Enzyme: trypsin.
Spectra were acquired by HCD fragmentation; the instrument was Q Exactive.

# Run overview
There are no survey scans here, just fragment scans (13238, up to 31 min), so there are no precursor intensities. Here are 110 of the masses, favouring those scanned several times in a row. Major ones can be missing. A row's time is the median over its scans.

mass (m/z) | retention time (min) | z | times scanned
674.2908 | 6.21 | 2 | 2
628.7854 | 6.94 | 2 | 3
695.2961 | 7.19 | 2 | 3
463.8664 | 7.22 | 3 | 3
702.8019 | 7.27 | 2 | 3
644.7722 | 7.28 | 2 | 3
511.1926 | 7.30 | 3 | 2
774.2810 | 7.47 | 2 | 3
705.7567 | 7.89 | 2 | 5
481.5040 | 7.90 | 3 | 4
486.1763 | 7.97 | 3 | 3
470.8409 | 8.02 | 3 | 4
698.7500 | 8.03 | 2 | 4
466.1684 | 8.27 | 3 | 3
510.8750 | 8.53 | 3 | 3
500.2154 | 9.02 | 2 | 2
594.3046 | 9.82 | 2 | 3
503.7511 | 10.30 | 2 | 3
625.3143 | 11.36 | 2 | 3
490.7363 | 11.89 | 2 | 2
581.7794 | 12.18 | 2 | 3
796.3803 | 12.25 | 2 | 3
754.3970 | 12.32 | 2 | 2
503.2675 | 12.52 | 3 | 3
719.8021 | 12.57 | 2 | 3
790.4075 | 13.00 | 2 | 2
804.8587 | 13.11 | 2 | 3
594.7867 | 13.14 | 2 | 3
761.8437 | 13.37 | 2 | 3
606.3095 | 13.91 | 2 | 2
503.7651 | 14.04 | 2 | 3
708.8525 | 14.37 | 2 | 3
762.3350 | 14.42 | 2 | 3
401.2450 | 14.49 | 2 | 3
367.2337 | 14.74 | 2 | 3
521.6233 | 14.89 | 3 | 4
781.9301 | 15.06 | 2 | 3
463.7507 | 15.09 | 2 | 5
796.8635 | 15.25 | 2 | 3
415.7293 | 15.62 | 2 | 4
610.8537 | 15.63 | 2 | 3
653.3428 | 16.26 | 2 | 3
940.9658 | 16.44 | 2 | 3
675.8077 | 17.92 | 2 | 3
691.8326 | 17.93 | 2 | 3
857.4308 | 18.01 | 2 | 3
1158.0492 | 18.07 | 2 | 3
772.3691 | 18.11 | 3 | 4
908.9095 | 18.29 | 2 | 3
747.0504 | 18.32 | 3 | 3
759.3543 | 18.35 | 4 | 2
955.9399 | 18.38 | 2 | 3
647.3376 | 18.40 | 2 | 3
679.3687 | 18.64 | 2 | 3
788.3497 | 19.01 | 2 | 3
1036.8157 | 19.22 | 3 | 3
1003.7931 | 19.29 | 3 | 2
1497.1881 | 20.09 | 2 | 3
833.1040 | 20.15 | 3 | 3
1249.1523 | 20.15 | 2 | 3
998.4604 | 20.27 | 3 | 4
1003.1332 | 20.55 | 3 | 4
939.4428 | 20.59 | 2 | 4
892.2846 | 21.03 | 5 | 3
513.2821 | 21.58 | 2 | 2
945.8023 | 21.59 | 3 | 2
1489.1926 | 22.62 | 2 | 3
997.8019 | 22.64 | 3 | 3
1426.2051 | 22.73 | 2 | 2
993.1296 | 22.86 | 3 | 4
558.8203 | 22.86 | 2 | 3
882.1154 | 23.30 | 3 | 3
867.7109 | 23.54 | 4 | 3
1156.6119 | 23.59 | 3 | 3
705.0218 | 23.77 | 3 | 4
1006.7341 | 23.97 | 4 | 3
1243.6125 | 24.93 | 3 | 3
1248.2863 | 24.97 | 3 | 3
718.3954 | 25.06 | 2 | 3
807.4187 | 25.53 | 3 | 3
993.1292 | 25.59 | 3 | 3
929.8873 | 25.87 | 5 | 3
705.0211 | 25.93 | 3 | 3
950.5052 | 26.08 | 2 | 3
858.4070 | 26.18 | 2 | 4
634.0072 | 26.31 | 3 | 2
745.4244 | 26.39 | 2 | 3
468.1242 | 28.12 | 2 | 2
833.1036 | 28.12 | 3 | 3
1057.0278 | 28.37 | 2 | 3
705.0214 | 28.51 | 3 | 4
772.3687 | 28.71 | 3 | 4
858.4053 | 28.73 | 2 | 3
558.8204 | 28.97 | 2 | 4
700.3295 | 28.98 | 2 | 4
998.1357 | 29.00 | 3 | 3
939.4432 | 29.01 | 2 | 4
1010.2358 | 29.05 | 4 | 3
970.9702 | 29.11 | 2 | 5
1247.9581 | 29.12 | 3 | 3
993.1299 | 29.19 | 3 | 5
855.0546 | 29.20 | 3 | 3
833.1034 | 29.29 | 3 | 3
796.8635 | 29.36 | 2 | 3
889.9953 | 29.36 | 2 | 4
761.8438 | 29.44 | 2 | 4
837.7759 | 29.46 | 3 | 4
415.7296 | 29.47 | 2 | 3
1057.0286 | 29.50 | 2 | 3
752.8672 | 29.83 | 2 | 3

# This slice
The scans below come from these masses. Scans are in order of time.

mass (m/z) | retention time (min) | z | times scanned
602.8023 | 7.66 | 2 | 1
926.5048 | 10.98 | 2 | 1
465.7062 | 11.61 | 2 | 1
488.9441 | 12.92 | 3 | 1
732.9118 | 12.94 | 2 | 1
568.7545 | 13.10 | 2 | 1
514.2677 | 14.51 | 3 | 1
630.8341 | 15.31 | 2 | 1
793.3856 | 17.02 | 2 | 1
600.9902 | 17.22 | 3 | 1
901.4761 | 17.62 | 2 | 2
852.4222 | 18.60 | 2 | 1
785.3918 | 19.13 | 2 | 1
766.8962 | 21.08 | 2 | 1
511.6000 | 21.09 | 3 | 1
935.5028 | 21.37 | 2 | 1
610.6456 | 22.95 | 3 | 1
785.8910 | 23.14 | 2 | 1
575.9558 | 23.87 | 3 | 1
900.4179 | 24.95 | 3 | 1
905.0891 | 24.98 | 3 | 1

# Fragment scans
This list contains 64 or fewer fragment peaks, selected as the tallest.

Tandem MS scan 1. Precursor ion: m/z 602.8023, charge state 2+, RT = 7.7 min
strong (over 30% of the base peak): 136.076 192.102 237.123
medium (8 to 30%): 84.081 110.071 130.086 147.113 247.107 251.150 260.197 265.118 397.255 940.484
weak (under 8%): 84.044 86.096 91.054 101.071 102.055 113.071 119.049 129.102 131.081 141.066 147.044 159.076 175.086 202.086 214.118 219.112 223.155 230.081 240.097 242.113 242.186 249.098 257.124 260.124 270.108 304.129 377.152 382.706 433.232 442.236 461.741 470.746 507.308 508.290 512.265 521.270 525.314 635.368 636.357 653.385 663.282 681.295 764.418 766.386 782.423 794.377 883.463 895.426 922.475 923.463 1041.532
Assignments:
147.11	y1
260.20	y2
397.26	y3
525.31	y4
782.42	y6
883.46	y7
442.24	y7(2+)
940.48	y8
470.75	y8(2+)
1041.53	y9
521.27	y9(2+)
265.12	b2
129.10	y1-18
130.09	y1-17
242.19	y2-18
508.29	y4-17
382.71	y6-18(2+)
433.23	y7-18(2+)
922.48	y8-18
923.46	y8-17
461.74	y8-18(2+)
512.27	y9-18(2+)
247.11	b2-18
304.13	b3-18
237.12	a2
131.08	int TG-28
141.07	int TG-18
159.08	int TG
223.16	int HL-28
242.11	int TGT-18
251.15	int HL
257.12	int QQ
260.12	int TGT
84.04	immonium E-18
84.08	immonium K-17
86.10	immonium L/I
101.07	immonium Q
102.06	immonium E
110.07	immonium H
136.08	immonium Y
Candidate: YTGTEQQHLK
Conf.: 99%

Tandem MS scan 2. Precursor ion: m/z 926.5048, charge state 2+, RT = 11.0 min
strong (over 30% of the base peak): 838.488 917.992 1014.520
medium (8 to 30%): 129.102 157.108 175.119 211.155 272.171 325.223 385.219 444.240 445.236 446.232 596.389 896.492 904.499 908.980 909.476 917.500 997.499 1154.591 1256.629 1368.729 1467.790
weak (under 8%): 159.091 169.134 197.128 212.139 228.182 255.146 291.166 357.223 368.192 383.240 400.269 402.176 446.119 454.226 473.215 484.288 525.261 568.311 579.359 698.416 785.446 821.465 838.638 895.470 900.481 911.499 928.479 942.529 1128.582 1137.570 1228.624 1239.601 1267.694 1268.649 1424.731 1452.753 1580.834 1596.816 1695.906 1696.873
Assignments:
175.12	y1
272.17	y2
400.27	y3
596.39	y5
838.49	y7
1154.59	y10
1267.69	y11
1368.73	y12
1467.79	y13
1596.82	y14
1695.91	y15
385.22	b3
484.29	b4
698.42	b6
785.45	b7
1014.52	b9
1128.58	b10
1256.63	b11
1452.75	b13
1580.83	b14
157.11	y1-18
255.15	y2-17
383.24	y3-17
579.36	y5-17
821.47	y7-17
1137.57	y10-17
368.19	b3-17
568.31	b5-17
997.50	b9-17
1239.60	b11-17
228.18	a2
357.22	a3
1228.62	a11
917.50	precursor-18(2+)
917.99	precursor-17(2+)
169.13	int PV-28
197.13	int PV
325.22	int PVK
Candidate: RVEVTISNDNQPVKPR
Conf.: 99%

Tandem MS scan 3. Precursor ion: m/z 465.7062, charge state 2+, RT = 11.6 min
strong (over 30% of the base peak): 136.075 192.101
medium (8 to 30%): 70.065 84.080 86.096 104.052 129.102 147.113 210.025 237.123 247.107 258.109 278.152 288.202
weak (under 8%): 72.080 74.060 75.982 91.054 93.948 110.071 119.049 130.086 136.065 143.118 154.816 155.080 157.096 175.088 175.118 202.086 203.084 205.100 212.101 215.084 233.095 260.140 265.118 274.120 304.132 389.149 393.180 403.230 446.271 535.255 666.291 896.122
Assignments:
147.11	y1
278.15	y2
393.18	y3
535.26	y5
666.29	y6
265.12	b2
129.10	y1-18
130.09	y1-17
247.11	b2-18
237.12	a2
175.09	int MA-28
203.08	int MA
205.10	int TM-28
215.08	int TM-18
233.10	int TM
258.11	int AAD
274.12	int MAA
304.13	int TMA
389.15	int MAAD
74.06	immonium T
84.08	immonium K-17
104.05	immonium M
136.08	immonium Y
Candidate: YTMAADMK
Conf.: 99%

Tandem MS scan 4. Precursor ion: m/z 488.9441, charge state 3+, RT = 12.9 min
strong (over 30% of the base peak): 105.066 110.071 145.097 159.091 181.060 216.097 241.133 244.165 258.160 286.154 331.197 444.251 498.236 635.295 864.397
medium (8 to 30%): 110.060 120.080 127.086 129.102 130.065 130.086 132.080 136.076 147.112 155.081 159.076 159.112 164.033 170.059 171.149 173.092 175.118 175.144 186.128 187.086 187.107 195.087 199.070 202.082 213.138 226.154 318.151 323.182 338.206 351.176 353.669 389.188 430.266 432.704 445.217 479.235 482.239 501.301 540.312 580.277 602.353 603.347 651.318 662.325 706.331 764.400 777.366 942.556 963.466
Assignments:
147.11	y1
244.17	y2
331.20	y3
430.27	y4
501.30	y5
602.35	y6
942.56	y10
540.31	y11(2+)
173.09	b2
580.28	b7
651.32	b8
764.40	b9
129.10	y1-18
130.09	y1-17
226.15	y2-18
155.08	b2-18
145.10	a2
216.10	int TGG
351.18	int GGVH
110.07	immonium H
Candidate: ATGGVHGALVTAVSPK
Conf.: 99%

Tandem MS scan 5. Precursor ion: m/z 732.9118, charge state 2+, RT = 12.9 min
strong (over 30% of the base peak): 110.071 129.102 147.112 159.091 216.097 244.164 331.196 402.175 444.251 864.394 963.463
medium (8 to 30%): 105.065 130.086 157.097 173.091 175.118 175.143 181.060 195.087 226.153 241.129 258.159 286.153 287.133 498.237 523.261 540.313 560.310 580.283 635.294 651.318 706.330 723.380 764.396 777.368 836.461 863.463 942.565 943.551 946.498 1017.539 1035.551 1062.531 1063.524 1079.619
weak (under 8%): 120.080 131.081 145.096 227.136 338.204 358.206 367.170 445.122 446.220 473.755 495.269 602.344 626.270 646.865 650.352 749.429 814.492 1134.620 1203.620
Same neutral mass as scan 4, in a different charge state and at about the same time. Shared peaks include scan 4's b8, b9, y1, y2, y3, y6, y10 and y11(2+).
Assignments:
147.11	y1
244.16	y2
331.20	y3
602.34	y6
814.49	y8
942.57	y10
1079.62	y11
540.31	y11(2+)
646.87	y14(2+)
173.09	b2
287.13	b4
523.26	b6
580.28	b7
651.32	b8
764.40	b9
863.46	b10
1035.55	b12
1134.62	b13
129.10	y1-18
130.09	y1-17
226.15	y2-18
227.14	y2-17
946.50	b11-18
473.76	b11-18(2+)
1017.54	b12-18
145.10	a2
216.10	int TGG
110.07	immonium H
Candidate: ATGGVHGALVTAVSPK
Conf.: 99%

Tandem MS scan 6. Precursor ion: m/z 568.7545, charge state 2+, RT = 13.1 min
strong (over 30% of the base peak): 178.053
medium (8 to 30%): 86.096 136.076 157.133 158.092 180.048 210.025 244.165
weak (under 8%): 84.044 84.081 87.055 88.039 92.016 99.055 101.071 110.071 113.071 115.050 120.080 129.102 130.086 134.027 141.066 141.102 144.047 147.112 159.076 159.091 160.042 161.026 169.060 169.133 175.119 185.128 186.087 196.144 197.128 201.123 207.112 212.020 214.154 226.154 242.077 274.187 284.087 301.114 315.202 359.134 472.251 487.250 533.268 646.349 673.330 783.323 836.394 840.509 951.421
Assignments:
147.11	y1
244.17	y2
315.20	y3
487.25	y5
673.33	y6
836.39	y7
951.42	y8
186.09	b2
301.11	b3
129.10	y1-18
130.09	y1-17
226.15	y2-18
169.06	b2-17
284.09	b3-17
87.06	a1
158.09	a2
359.13	int WGD
84.08	immonium K-17
88.04	immonium D
136.08	immonium Y
159.09	immonium W
Candidate: NADYWGDAPK
Conf.: 99%

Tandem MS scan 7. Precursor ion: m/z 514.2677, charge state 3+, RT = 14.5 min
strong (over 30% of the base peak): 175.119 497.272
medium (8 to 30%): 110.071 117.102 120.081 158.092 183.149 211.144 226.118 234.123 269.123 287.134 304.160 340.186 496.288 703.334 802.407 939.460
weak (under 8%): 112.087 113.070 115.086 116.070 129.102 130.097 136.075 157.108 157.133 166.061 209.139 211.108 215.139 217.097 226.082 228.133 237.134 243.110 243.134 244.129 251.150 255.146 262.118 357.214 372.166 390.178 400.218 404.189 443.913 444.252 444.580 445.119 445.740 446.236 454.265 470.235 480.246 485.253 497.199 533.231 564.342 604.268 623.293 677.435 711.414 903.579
Assignments:
175.12	y1
404.19	y3
533.23	y4
604.27	y5
703.33	y6
802.41	y7
939.46	y8
470.24	y8(2+)
228.13	b2
157.11	y1-18
158.09	y1-17
211.11	b2-17
390.18	int QNF
110.07	immonium H
112.09	immonium R-17
120.08	immonium F
Candidate: VQNFIHVVAENDR
Conf.: 99%

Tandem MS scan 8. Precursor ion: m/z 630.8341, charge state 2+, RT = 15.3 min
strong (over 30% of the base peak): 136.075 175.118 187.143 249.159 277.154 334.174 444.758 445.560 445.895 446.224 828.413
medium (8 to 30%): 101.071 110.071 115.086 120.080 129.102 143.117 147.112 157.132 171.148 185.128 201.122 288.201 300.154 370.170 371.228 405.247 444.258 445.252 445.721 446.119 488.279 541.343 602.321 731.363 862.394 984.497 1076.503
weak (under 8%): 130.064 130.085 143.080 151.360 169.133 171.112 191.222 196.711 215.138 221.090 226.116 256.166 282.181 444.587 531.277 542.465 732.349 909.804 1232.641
Assignments:
175.12	y1
288.20	y2
488.28	y4
731.36	y6
828.41	y7
984.50	y9
277.15	b2
334.17	b3
249.16	a2
101.07	immonium Q
136.08	immonium Y
Candidate: IYGVPQDAEIR
Conf.: 99%

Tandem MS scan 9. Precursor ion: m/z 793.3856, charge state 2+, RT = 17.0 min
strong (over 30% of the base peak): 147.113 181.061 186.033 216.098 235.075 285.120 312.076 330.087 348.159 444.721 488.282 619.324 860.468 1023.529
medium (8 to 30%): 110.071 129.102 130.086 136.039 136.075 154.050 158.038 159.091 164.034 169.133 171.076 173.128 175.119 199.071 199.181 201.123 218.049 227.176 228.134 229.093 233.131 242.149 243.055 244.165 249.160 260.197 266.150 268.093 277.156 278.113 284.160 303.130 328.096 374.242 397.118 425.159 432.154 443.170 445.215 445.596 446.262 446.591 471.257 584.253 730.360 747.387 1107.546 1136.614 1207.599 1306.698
Assignments:
147.11	y1
260.20	y2
374.24	y3
488.28	y4
619.32	y5
747.39	y6
860.47	y7
1023.53	y8
1136.61	y9
216.10	b2
303.13	b3
129.10	y1-18
130.09	y1-17
471.26	y4-17
730.36	y6-17
199.07	b2-17
285.12	b3-18
432.15	b4-18
348.16	int SM[Oxidation]L
136.08	immonium Y
Candidate: SQSM[Oxidation]LYLQMNNLK
Conf.: 99%

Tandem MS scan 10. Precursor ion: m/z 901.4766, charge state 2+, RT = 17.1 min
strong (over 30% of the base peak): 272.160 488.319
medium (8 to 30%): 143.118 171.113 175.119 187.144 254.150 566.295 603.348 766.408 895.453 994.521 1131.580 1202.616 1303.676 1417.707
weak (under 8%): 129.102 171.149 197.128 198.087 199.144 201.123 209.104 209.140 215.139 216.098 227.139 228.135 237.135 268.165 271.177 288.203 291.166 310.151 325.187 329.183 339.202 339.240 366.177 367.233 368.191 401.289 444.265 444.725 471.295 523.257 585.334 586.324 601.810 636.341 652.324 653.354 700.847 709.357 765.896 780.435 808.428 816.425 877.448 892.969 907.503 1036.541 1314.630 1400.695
Assignments:
175.12	y1
288.20	y2
401.29	y3
488.32	y4
603.35	y5
766.41	y6
895.45	y7
994.52	y8
1131.58	y9
566.30	y9(2+)
1202.62	y10
601.81	y10(2+)
1303.68	y11
1417.71	y12
709.36	y12(2+)
765.90	y13(2+)
816.43	y14(2+)
171.11	b2
272.16	b3
808.43	b8
907.50	b9
1036.54	b10
1314.63	b12
271.18	y2-17
471.30	y4-17
585.33	y5-18
586.32	y5-17
877.45	y7-18
700.85	y12-17(2+)
254.15	b3-18
367.23	b4-18
143.12	a2
780.44	a8
892.97	precursor-17(2+)
187.14	int IT-28
197.13	int IT-18
198.09	int NT-18
201.12	int SL
209.10	int AH
209.14	int HV-28
215.14	int IT
216.10	int NT
228.14	int IN
237.14	int HV
310.15	int TAH
329.18	int TIN
366.18	int HVE
Candidate: GITINTAHVEYN[Deamidated]SLIR
Conf.: 99%

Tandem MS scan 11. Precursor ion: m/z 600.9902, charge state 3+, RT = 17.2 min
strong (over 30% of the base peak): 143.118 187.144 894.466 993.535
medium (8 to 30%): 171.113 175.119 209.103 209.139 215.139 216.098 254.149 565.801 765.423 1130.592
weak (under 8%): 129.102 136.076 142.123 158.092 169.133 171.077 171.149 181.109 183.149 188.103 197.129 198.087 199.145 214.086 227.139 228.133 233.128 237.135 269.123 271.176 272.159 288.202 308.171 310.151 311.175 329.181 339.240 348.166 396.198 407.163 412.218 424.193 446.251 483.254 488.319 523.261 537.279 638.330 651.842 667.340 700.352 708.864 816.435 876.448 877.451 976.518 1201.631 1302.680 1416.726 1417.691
Against scan 10, the neutral mass is about 0.99 Da lighter. Recurring here: that scan's b2, b3, y1, y2 and y4. Shifted by that mass, divided by the ion's charge: that scan's y6 to 765.42, y7 to 894.47, y8 to 993.54, y9 to 1130.59, y9(2+) to 565.80.
Assignments:
175.12	y1
288.20	y2
488.32	y4
765.42	y6
894.47	y7
993.54	y8
1130.59	y9
565.80	y9(2+)
1201.63	y10
1302.68	y11
651.84	y11(2+)
1416.73	y12
708.86	y12(2+)
171.11	b2
272.16	b3
158.09	y1-17
271.18	y2-17
876.45	y7-18
700.35	y12-17(2+)
254.15	b3-18
143.12	a2
181.11	int AH-28
187.14	int IT-28
188.10	int NT-28
197.13	int IT-18
198.09	int NT-18
209.10	int AH
209.14	int HV-28
215.14	int IT
216.10	int NT
228.13	int IN
237.14	int HV
308.17	int AHV
310.15	int TAH
329.18	int TIN
424.19	int NTAH
136.08	immonium Y
877.45	y7-18 iso1
Candidate: GITINTAHVEYNSLIR
Conf.: 99%

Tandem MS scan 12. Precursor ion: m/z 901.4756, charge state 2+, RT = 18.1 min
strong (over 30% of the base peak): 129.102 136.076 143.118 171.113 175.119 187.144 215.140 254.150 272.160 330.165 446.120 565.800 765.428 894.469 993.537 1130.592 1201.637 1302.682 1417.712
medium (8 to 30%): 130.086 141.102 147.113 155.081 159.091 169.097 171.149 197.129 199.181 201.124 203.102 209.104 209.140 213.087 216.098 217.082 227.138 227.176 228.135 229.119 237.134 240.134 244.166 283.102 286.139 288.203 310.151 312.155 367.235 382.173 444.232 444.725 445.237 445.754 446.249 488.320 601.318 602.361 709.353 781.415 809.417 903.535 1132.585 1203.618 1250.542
The same precursor as scan 10. A modification may sit on another residue here, which would move the fragments between the two sites. The peaks in common include that scan's b2, b3, y1, y2, y4, y12 and y12(2+).
Assignments:
175.12	y1
288.20	y2
488.32	y4
602.36	y5
765.43	y6
894.47	y7
993.54	y8
1130.59	y9
565.80	y9(2+)
1201.64	y10
1302.68	y11
1417.71	y12
709.35	y12(2+)
171.11	b2
272.16	b3
601.32	b6
809.42	b8
254.15	b3-18
367.24	b4-18
143.12	a2
244.17	a3
781.42	a8
187.14	int IT-28
197.13	int IT-18
199.18	int LI-28
201.12	int SL
209.10	int AH
209.14	int HV-28
215.14	int IT
217.08	int N[Deamidated]T
227.18	int LI
229.12	int IN[Deamidated]
237.13	int HV
310.15	int TAH
312.16	int TIN[Deamidated]-18
330.17	int TIN[Deamidated]
136.08	immonium Y
Candidate: GITIN[Deamidated]TAHVEYNSLIR
Conf.: 99%

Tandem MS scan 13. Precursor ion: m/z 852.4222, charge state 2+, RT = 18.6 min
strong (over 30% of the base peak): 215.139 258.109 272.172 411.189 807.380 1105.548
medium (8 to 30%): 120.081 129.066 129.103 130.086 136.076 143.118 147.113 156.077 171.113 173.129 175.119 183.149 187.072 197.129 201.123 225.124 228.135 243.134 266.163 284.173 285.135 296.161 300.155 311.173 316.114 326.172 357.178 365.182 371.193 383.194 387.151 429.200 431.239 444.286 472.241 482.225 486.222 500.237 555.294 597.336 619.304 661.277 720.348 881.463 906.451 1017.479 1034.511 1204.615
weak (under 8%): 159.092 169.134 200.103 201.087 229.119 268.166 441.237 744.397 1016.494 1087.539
Assignments:
147.11	y1
284.17	y2
431.24	y3
619.30	y5
720.35	y6
807.38	y7
906.45	y8
1034.51	y9
1105.55	y10
1204.62	y11
243.13	b2
429.20	b4
500.24	b5
129.10	y1-18
130.09	y1-17
266.16	y2-18
1016.49	y9-18
1017.48	y9-17
1087.54	y10-18
225.12	b2-18
296.16	b3-18
411.19	b4-18
482.23	b5-18
215.14	a2
472.24	a5
143.12	int AV-28
171.11	int AV
187.07	int AD
200.10	int AQ
228.14	int QV
258.11	int ADA
285.14	int FH
300.16	int IAD
357.18	int ADAV
371.19	int IADA
120.08	immonium F
Candidate: EIADAVAQVSTGMFHK
Conf.: 99%

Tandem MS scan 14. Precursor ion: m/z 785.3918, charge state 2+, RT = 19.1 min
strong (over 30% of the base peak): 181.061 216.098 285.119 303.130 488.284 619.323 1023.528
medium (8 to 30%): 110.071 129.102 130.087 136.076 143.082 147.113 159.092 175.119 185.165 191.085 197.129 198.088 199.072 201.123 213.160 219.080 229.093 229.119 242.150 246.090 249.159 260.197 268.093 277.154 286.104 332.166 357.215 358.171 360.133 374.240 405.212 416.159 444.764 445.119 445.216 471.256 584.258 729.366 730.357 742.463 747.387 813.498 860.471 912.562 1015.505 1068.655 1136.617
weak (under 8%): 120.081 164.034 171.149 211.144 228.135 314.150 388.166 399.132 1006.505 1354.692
Against scan 9, this peptide measures about 15.99 Da lighter. Shared peaks include scan 9's y2, y3, y4, y5, y6, y7, y8 and y9.
Assignments:
147.11	y1
260.20	y2
374.24	y3
488.28	y4
619.32	y5
747.39	y6
860.47	y7
1023.53	y8
1136.62	y9
1354.69	y11
216.10	b2
303.13	b3
129.10	y1-18
130.09	y1-17
357.22	y3-17
471.26	y4-17
730.36	y6-17
1006.51	y8-17
198.09	b2-18
199.07	b2-17
285.12	b3-18
286.10	b3-17
416.16	b4-18
191.09	int SM-28
219.08	int SM
228.14	int NL
229.09	int NN
242.15	int LQ
246.09	int MN
249.16	int LY-28
277.15	int LY
332.17	int SML
360.13	int MNN
405.21	int YLQ
136.08	immonium Y
Candidate: SQSMLYLQMNNLK
Conf.: 99%

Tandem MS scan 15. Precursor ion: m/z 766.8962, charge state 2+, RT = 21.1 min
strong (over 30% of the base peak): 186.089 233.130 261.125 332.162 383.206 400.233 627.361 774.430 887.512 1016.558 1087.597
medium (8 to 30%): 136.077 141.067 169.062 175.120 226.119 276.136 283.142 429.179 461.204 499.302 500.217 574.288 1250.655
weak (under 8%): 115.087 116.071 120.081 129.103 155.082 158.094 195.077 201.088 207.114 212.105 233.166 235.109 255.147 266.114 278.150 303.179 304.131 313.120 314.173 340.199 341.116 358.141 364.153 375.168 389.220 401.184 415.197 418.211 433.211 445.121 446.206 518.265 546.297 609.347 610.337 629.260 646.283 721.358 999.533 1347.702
Assignments:
175.12	y1
303.18	y3
400.23	y4
499.30	y5
627.36	y6
774.43	y7
887.51	y8
1016.56	y9
1087.60	y10
1250.66	y11
1347.70	y12
186.09	b2
283.14	b3
446.21	b4
646.28	b6
383.21	y4-17
610.34	y6-17
999.53	y9-17
169.06	b2-17
266.11	b3-17
429.18	b4-17
500.22	b5-17
629.26	b6-17
158.09	a2
255.15	a3
418.21	a4
155.08	int PG
201.09	int AE
207.11	int YA-28
212.11	int NP
226.12	int PGA
233.13	int PY-28
235.11	int YA
261.13	int PY
276.14	int FQ
314.17	int AEL
332.16	int PYA
364.15	int YAE
375.17	int NPY
389.22	int LFQ
461.20	int PYAE
518.27	int ELFQ
574.29	int PYAEL
721.36	int PYAELF
120.08	immonium F
136.08	immonium Y
Candidate: ANPYAELFQVPGAR
Conf.: 99%

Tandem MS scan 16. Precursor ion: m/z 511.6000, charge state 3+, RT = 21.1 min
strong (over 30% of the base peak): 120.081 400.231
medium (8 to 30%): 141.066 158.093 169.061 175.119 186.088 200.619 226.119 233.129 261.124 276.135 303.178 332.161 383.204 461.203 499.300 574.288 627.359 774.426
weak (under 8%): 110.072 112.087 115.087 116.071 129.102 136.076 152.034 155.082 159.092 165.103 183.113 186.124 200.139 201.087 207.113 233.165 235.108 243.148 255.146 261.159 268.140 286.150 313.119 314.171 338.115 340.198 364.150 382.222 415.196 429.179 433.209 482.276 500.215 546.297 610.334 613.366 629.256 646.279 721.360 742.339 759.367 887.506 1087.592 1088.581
Same neutral mass as scan 15, in a different charge state and at about the same time. The peaks in common include scan 15's y1, y3, y4, y5, y6, y7, y8 and y10.
Assignments:
175.12	y1
303.18	y3
400.23	y4
200.62	y4(2+)
499.30	y5
627.36	y6
774.43	y7
887.51	y8
1087.59	y10
186.09	b2
646.28	b6
759.37	b7
286.15	y3-17
382.22	y4-18
383.20	y4-17
482.28	y5-17
610.33	y6-17
169.06	b2-17
429.18	b4-17
500.22	b5-17
629.26	b6-17
742.34	b7-17
158.09	a2
255.15	a3
155.08	int PG
201.09	int AE
207.11	int YA-28
226.12	int PGA
233.13	int PY-28
233.17	int LF-28
235.11	int YA
261.12	int PY
261.16	int LF
276.14	int FQ
314.17	int AEL
332.16	int PYA
364.15	int YAE
461.20	int PYAE
574.29	int PYAEL
721.36	int PYAELF
112.09	immonium R-17
120.08	immonium F
136.08	immonium Y
Candidate: ANPYAELFQVPGAR
Conf.: 99%

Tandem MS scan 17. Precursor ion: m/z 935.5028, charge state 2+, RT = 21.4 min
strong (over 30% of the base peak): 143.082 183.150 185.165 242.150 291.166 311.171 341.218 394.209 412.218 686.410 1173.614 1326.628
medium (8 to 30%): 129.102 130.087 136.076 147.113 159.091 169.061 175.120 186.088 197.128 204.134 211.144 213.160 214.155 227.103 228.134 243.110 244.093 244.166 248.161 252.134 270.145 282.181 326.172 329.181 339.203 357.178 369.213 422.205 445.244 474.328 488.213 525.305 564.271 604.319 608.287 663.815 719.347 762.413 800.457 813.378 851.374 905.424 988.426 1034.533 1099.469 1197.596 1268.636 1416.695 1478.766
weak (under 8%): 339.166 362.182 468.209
Assignments: no assignments
Candidate: no peptide assigned

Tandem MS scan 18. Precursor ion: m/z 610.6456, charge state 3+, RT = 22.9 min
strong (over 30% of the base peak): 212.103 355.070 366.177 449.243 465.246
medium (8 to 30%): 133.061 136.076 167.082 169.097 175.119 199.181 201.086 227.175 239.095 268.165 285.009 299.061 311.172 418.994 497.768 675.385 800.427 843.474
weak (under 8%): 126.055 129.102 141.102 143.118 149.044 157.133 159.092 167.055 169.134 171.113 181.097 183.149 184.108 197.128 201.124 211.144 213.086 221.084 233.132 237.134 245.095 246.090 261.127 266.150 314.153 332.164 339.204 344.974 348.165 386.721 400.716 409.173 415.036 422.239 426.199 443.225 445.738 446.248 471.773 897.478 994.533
Assignments:
133.06	y1
443.23	y4
366.18	b3
465.25	b4
675.39	b6
386.72	b7(2+)
843.47	b8
422.24	b8(2+)
471.77	b9(2+)
426.20	y4-17
348.17	b3-18
201.12	a2
268.17	int PAV
311.17	int PNV
339.20	int PAVA
Candidate: DLHVPIPAVAEMNPNVN
Conf.: 99%

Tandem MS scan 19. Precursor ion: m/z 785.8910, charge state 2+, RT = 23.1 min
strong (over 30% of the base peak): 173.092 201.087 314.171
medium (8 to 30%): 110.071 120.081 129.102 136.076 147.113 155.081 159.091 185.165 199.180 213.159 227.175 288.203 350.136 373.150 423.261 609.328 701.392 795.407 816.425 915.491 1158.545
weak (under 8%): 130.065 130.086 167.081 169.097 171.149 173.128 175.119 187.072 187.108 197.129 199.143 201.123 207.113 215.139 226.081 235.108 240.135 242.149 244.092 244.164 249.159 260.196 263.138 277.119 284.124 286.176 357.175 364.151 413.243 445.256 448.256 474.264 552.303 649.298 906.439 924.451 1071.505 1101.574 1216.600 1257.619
Assignments:
147.11	y1
260.20	y2
423.26	y3
552.30	y4
609.33	y5
795.41	y6
924.45	y7
1071.51	y8
1158.55	y9
1257.62	y10
201.09	b2
314.17	b3
413.24	b4
129.10	y1-18
130.09	y1-17
906.44	y7-18
173.09	a2
286.18	a3
169.10	int VS-18
185.17	int IV-28
187.07	int GE
187.11	int VS
207.11	int SF-28
213.16	int IV
235.11	int SF
277.12	int FE
350.14	int GEY
364.15	int SFE
373.15	int EWG
120.08	immonium F
136.08	immonium Y
159.09	immonium W
Candidate: AEIVSFEWGEYLK
Conf.: 99%

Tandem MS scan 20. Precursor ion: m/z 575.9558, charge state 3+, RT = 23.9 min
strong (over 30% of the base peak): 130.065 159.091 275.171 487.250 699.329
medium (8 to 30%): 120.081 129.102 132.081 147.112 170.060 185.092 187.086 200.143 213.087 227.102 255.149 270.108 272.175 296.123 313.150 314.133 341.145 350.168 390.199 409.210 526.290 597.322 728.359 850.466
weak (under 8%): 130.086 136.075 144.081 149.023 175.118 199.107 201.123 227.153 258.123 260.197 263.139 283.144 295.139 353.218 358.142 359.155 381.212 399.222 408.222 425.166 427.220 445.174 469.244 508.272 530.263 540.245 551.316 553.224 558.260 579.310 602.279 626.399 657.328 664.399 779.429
Assignments:
147.11	y1
275.17	y3
390.20	y4
487.25	y5
602.28	y6
699.33	y7
350.17	y7(2+)
358.14	b3
445.17	b4
558.26	b5
657.33	b6
728.36	b7
129.10	y1-18
130.09	y1-17
201.12	y2-17
187.09	y4-17(2+)
469.24	y5-18
540.25	b5-18
530.26	a5
185.09	int PD-28
199.11	int PE-28
213.09	int PD
227.10	int PE
258.12	int AW
270.11	int PDG
296.12	int PES-18
314.13	int PES
341.15	int PDGA
425.17	int PDPD
427.22	int PESL
553.22	int PDPDGA
597.32	int PESLVA
159.09	immonium W
Candidate: MPESLVAWLPDPDGAK
Conf.: 99%

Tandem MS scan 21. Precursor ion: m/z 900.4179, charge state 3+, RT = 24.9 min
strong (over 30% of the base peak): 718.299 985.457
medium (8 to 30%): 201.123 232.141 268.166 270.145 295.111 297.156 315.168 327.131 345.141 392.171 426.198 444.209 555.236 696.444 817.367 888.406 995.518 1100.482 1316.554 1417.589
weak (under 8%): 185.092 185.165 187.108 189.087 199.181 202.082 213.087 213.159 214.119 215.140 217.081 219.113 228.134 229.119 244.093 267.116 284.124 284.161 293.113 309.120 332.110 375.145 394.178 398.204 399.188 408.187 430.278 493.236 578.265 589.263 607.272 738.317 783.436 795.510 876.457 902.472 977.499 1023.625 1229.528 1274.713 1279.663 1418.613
Assignments:
232.14	y2
392.17	y3
555.24	y4
718.30	y5
817.37	y6
888.41	y7
985.46	y8
493.24	y8(2+)
1100.48	y9
1229.53	y10
1316.55	y11
375.15	y3-17
244.09	b3-18
345.14	b4-18
444.21	b5-18
607.27	b6-18
738.32	b7-18
185.09	int DP-28
185.17	int VL-28
189.09	int ST
201.12	int TV
202.08	int NS
213.09	int DP
213.16	int VL
215.14	int LT
217.08	int SE
228.13	int LN
267.12	int YM-28
268.17	int PAV
284.12	int DPA
295.11	int YM
297.16	int LNS-18
315.17	int LNS
332.11	int SED
394.18	int VYM
Candidate: SSSTVYMVLNSLTSEDPAVYYC[Carbamidomethyl]GR
Conf.: 90%

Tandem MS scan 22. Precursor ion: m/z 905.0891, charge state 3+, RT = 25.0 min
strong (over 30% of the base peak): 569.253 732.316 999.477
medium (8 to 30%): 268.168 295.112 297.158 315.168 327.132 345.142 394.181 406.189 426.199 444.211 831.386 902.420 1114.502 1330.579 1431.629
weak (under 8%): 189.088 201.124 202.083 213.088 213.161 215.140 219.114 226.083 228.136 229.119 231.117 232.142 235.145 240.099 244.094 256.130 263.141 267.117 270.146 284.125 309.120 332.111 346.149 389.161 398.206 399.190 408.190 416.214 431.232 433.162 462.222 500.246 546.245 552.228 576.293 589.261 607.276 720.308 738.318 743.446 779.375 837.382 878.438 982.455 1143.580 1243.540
Relative to scan 21, the neutral mass is about 14.01 Da heavier. Recurring here: scan 21's y2. Moved by the same mass: that scan's y3 to 406.19, y4 to 569.25, y5 to 732.32, y6 to 831.39, y7 to 902.42.
Assignments:
232.14	y2
406.19	y3
569.25	y4
732.32	y5
831.39	y6
902.42	y7
999.48	y8
500.25	y8(2+)
1114.50	y9
1243.54	y10
1330.58	y11
1431.63	y12
462.22	b5
389.16	y3-17
552.23	y4-17
982.46	y8-17
244.09	b3-18
345.14	b4-18
444.21	b5-18
607.28	b6-18
738.32	b7-18
837.38	b8-18
189.09	int ST
201.12	int TV
202.08	int NS
213.09	int DP
213.16	int VL
215.14	int LT
228.14	int LN
231.12	int MV
235.15	int VY-28
263.14	int VY
267.12	int YM-28
268.17	int PAV
284.13	int DPA
295.11	int YM
297.16	int LNS-18
315.17	int LNS
332.11	int SED
394.18	int VYM
416.21	int NSLT
431.23	int PAVY
433.16	int TSED
Candidate: SSSTVYMVLNSLTSEDPAVYYC[Propionamide]GR
Conf.: 90%

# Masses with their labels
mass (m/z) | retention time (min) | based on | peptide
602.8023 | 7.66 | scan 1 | YTGTEQQHLK
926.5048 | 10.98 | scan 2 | RVEVTISNDNQPVKPR
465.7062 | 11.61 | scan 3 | YTMAADMK
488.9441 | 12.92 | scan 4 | ATGGVHGALVTAVSPK
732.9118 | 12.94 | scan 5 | ATGGVHGALVTAVSPK
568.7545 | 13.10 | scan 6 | NADYWGDAPK
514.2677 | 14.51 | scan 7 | VQNFIHVVAENDR
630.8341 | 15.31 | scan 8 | IYGVPQDAEIR
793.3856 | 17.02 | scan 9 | SQSM[Oxidation]LYLQMNNLK
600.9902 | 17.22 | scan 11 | GITINTAHVEYNSLIR
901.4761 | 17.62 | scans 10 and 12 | GITINTAHVEYN[Deamidated]SLIR
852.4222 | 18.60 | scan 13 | EIADAVAQVSTGMFHK
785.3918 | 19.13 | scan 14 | SQSMLYLQMNNLK
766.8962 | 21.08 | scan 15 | ANPYAELFQVPGAR
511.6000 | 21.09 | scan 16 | ANPYAELFQVPGAR
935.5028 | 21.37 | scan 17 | unknown
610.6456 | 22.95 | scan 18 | DLHVPIPAVAEMNPNVN
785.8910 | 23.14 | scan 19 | AEIVSFEWGEYLK
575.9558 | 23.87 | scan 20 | MPESLVAWLPDPDGAK
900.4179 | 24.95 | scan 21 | SSSTVYMVLNSLTSEDPAVYYC[Carbamidomethyl]GR
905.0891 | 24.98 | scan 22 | SSSTVYMVLNSLTSEDPAVYYC[Propionamide]GR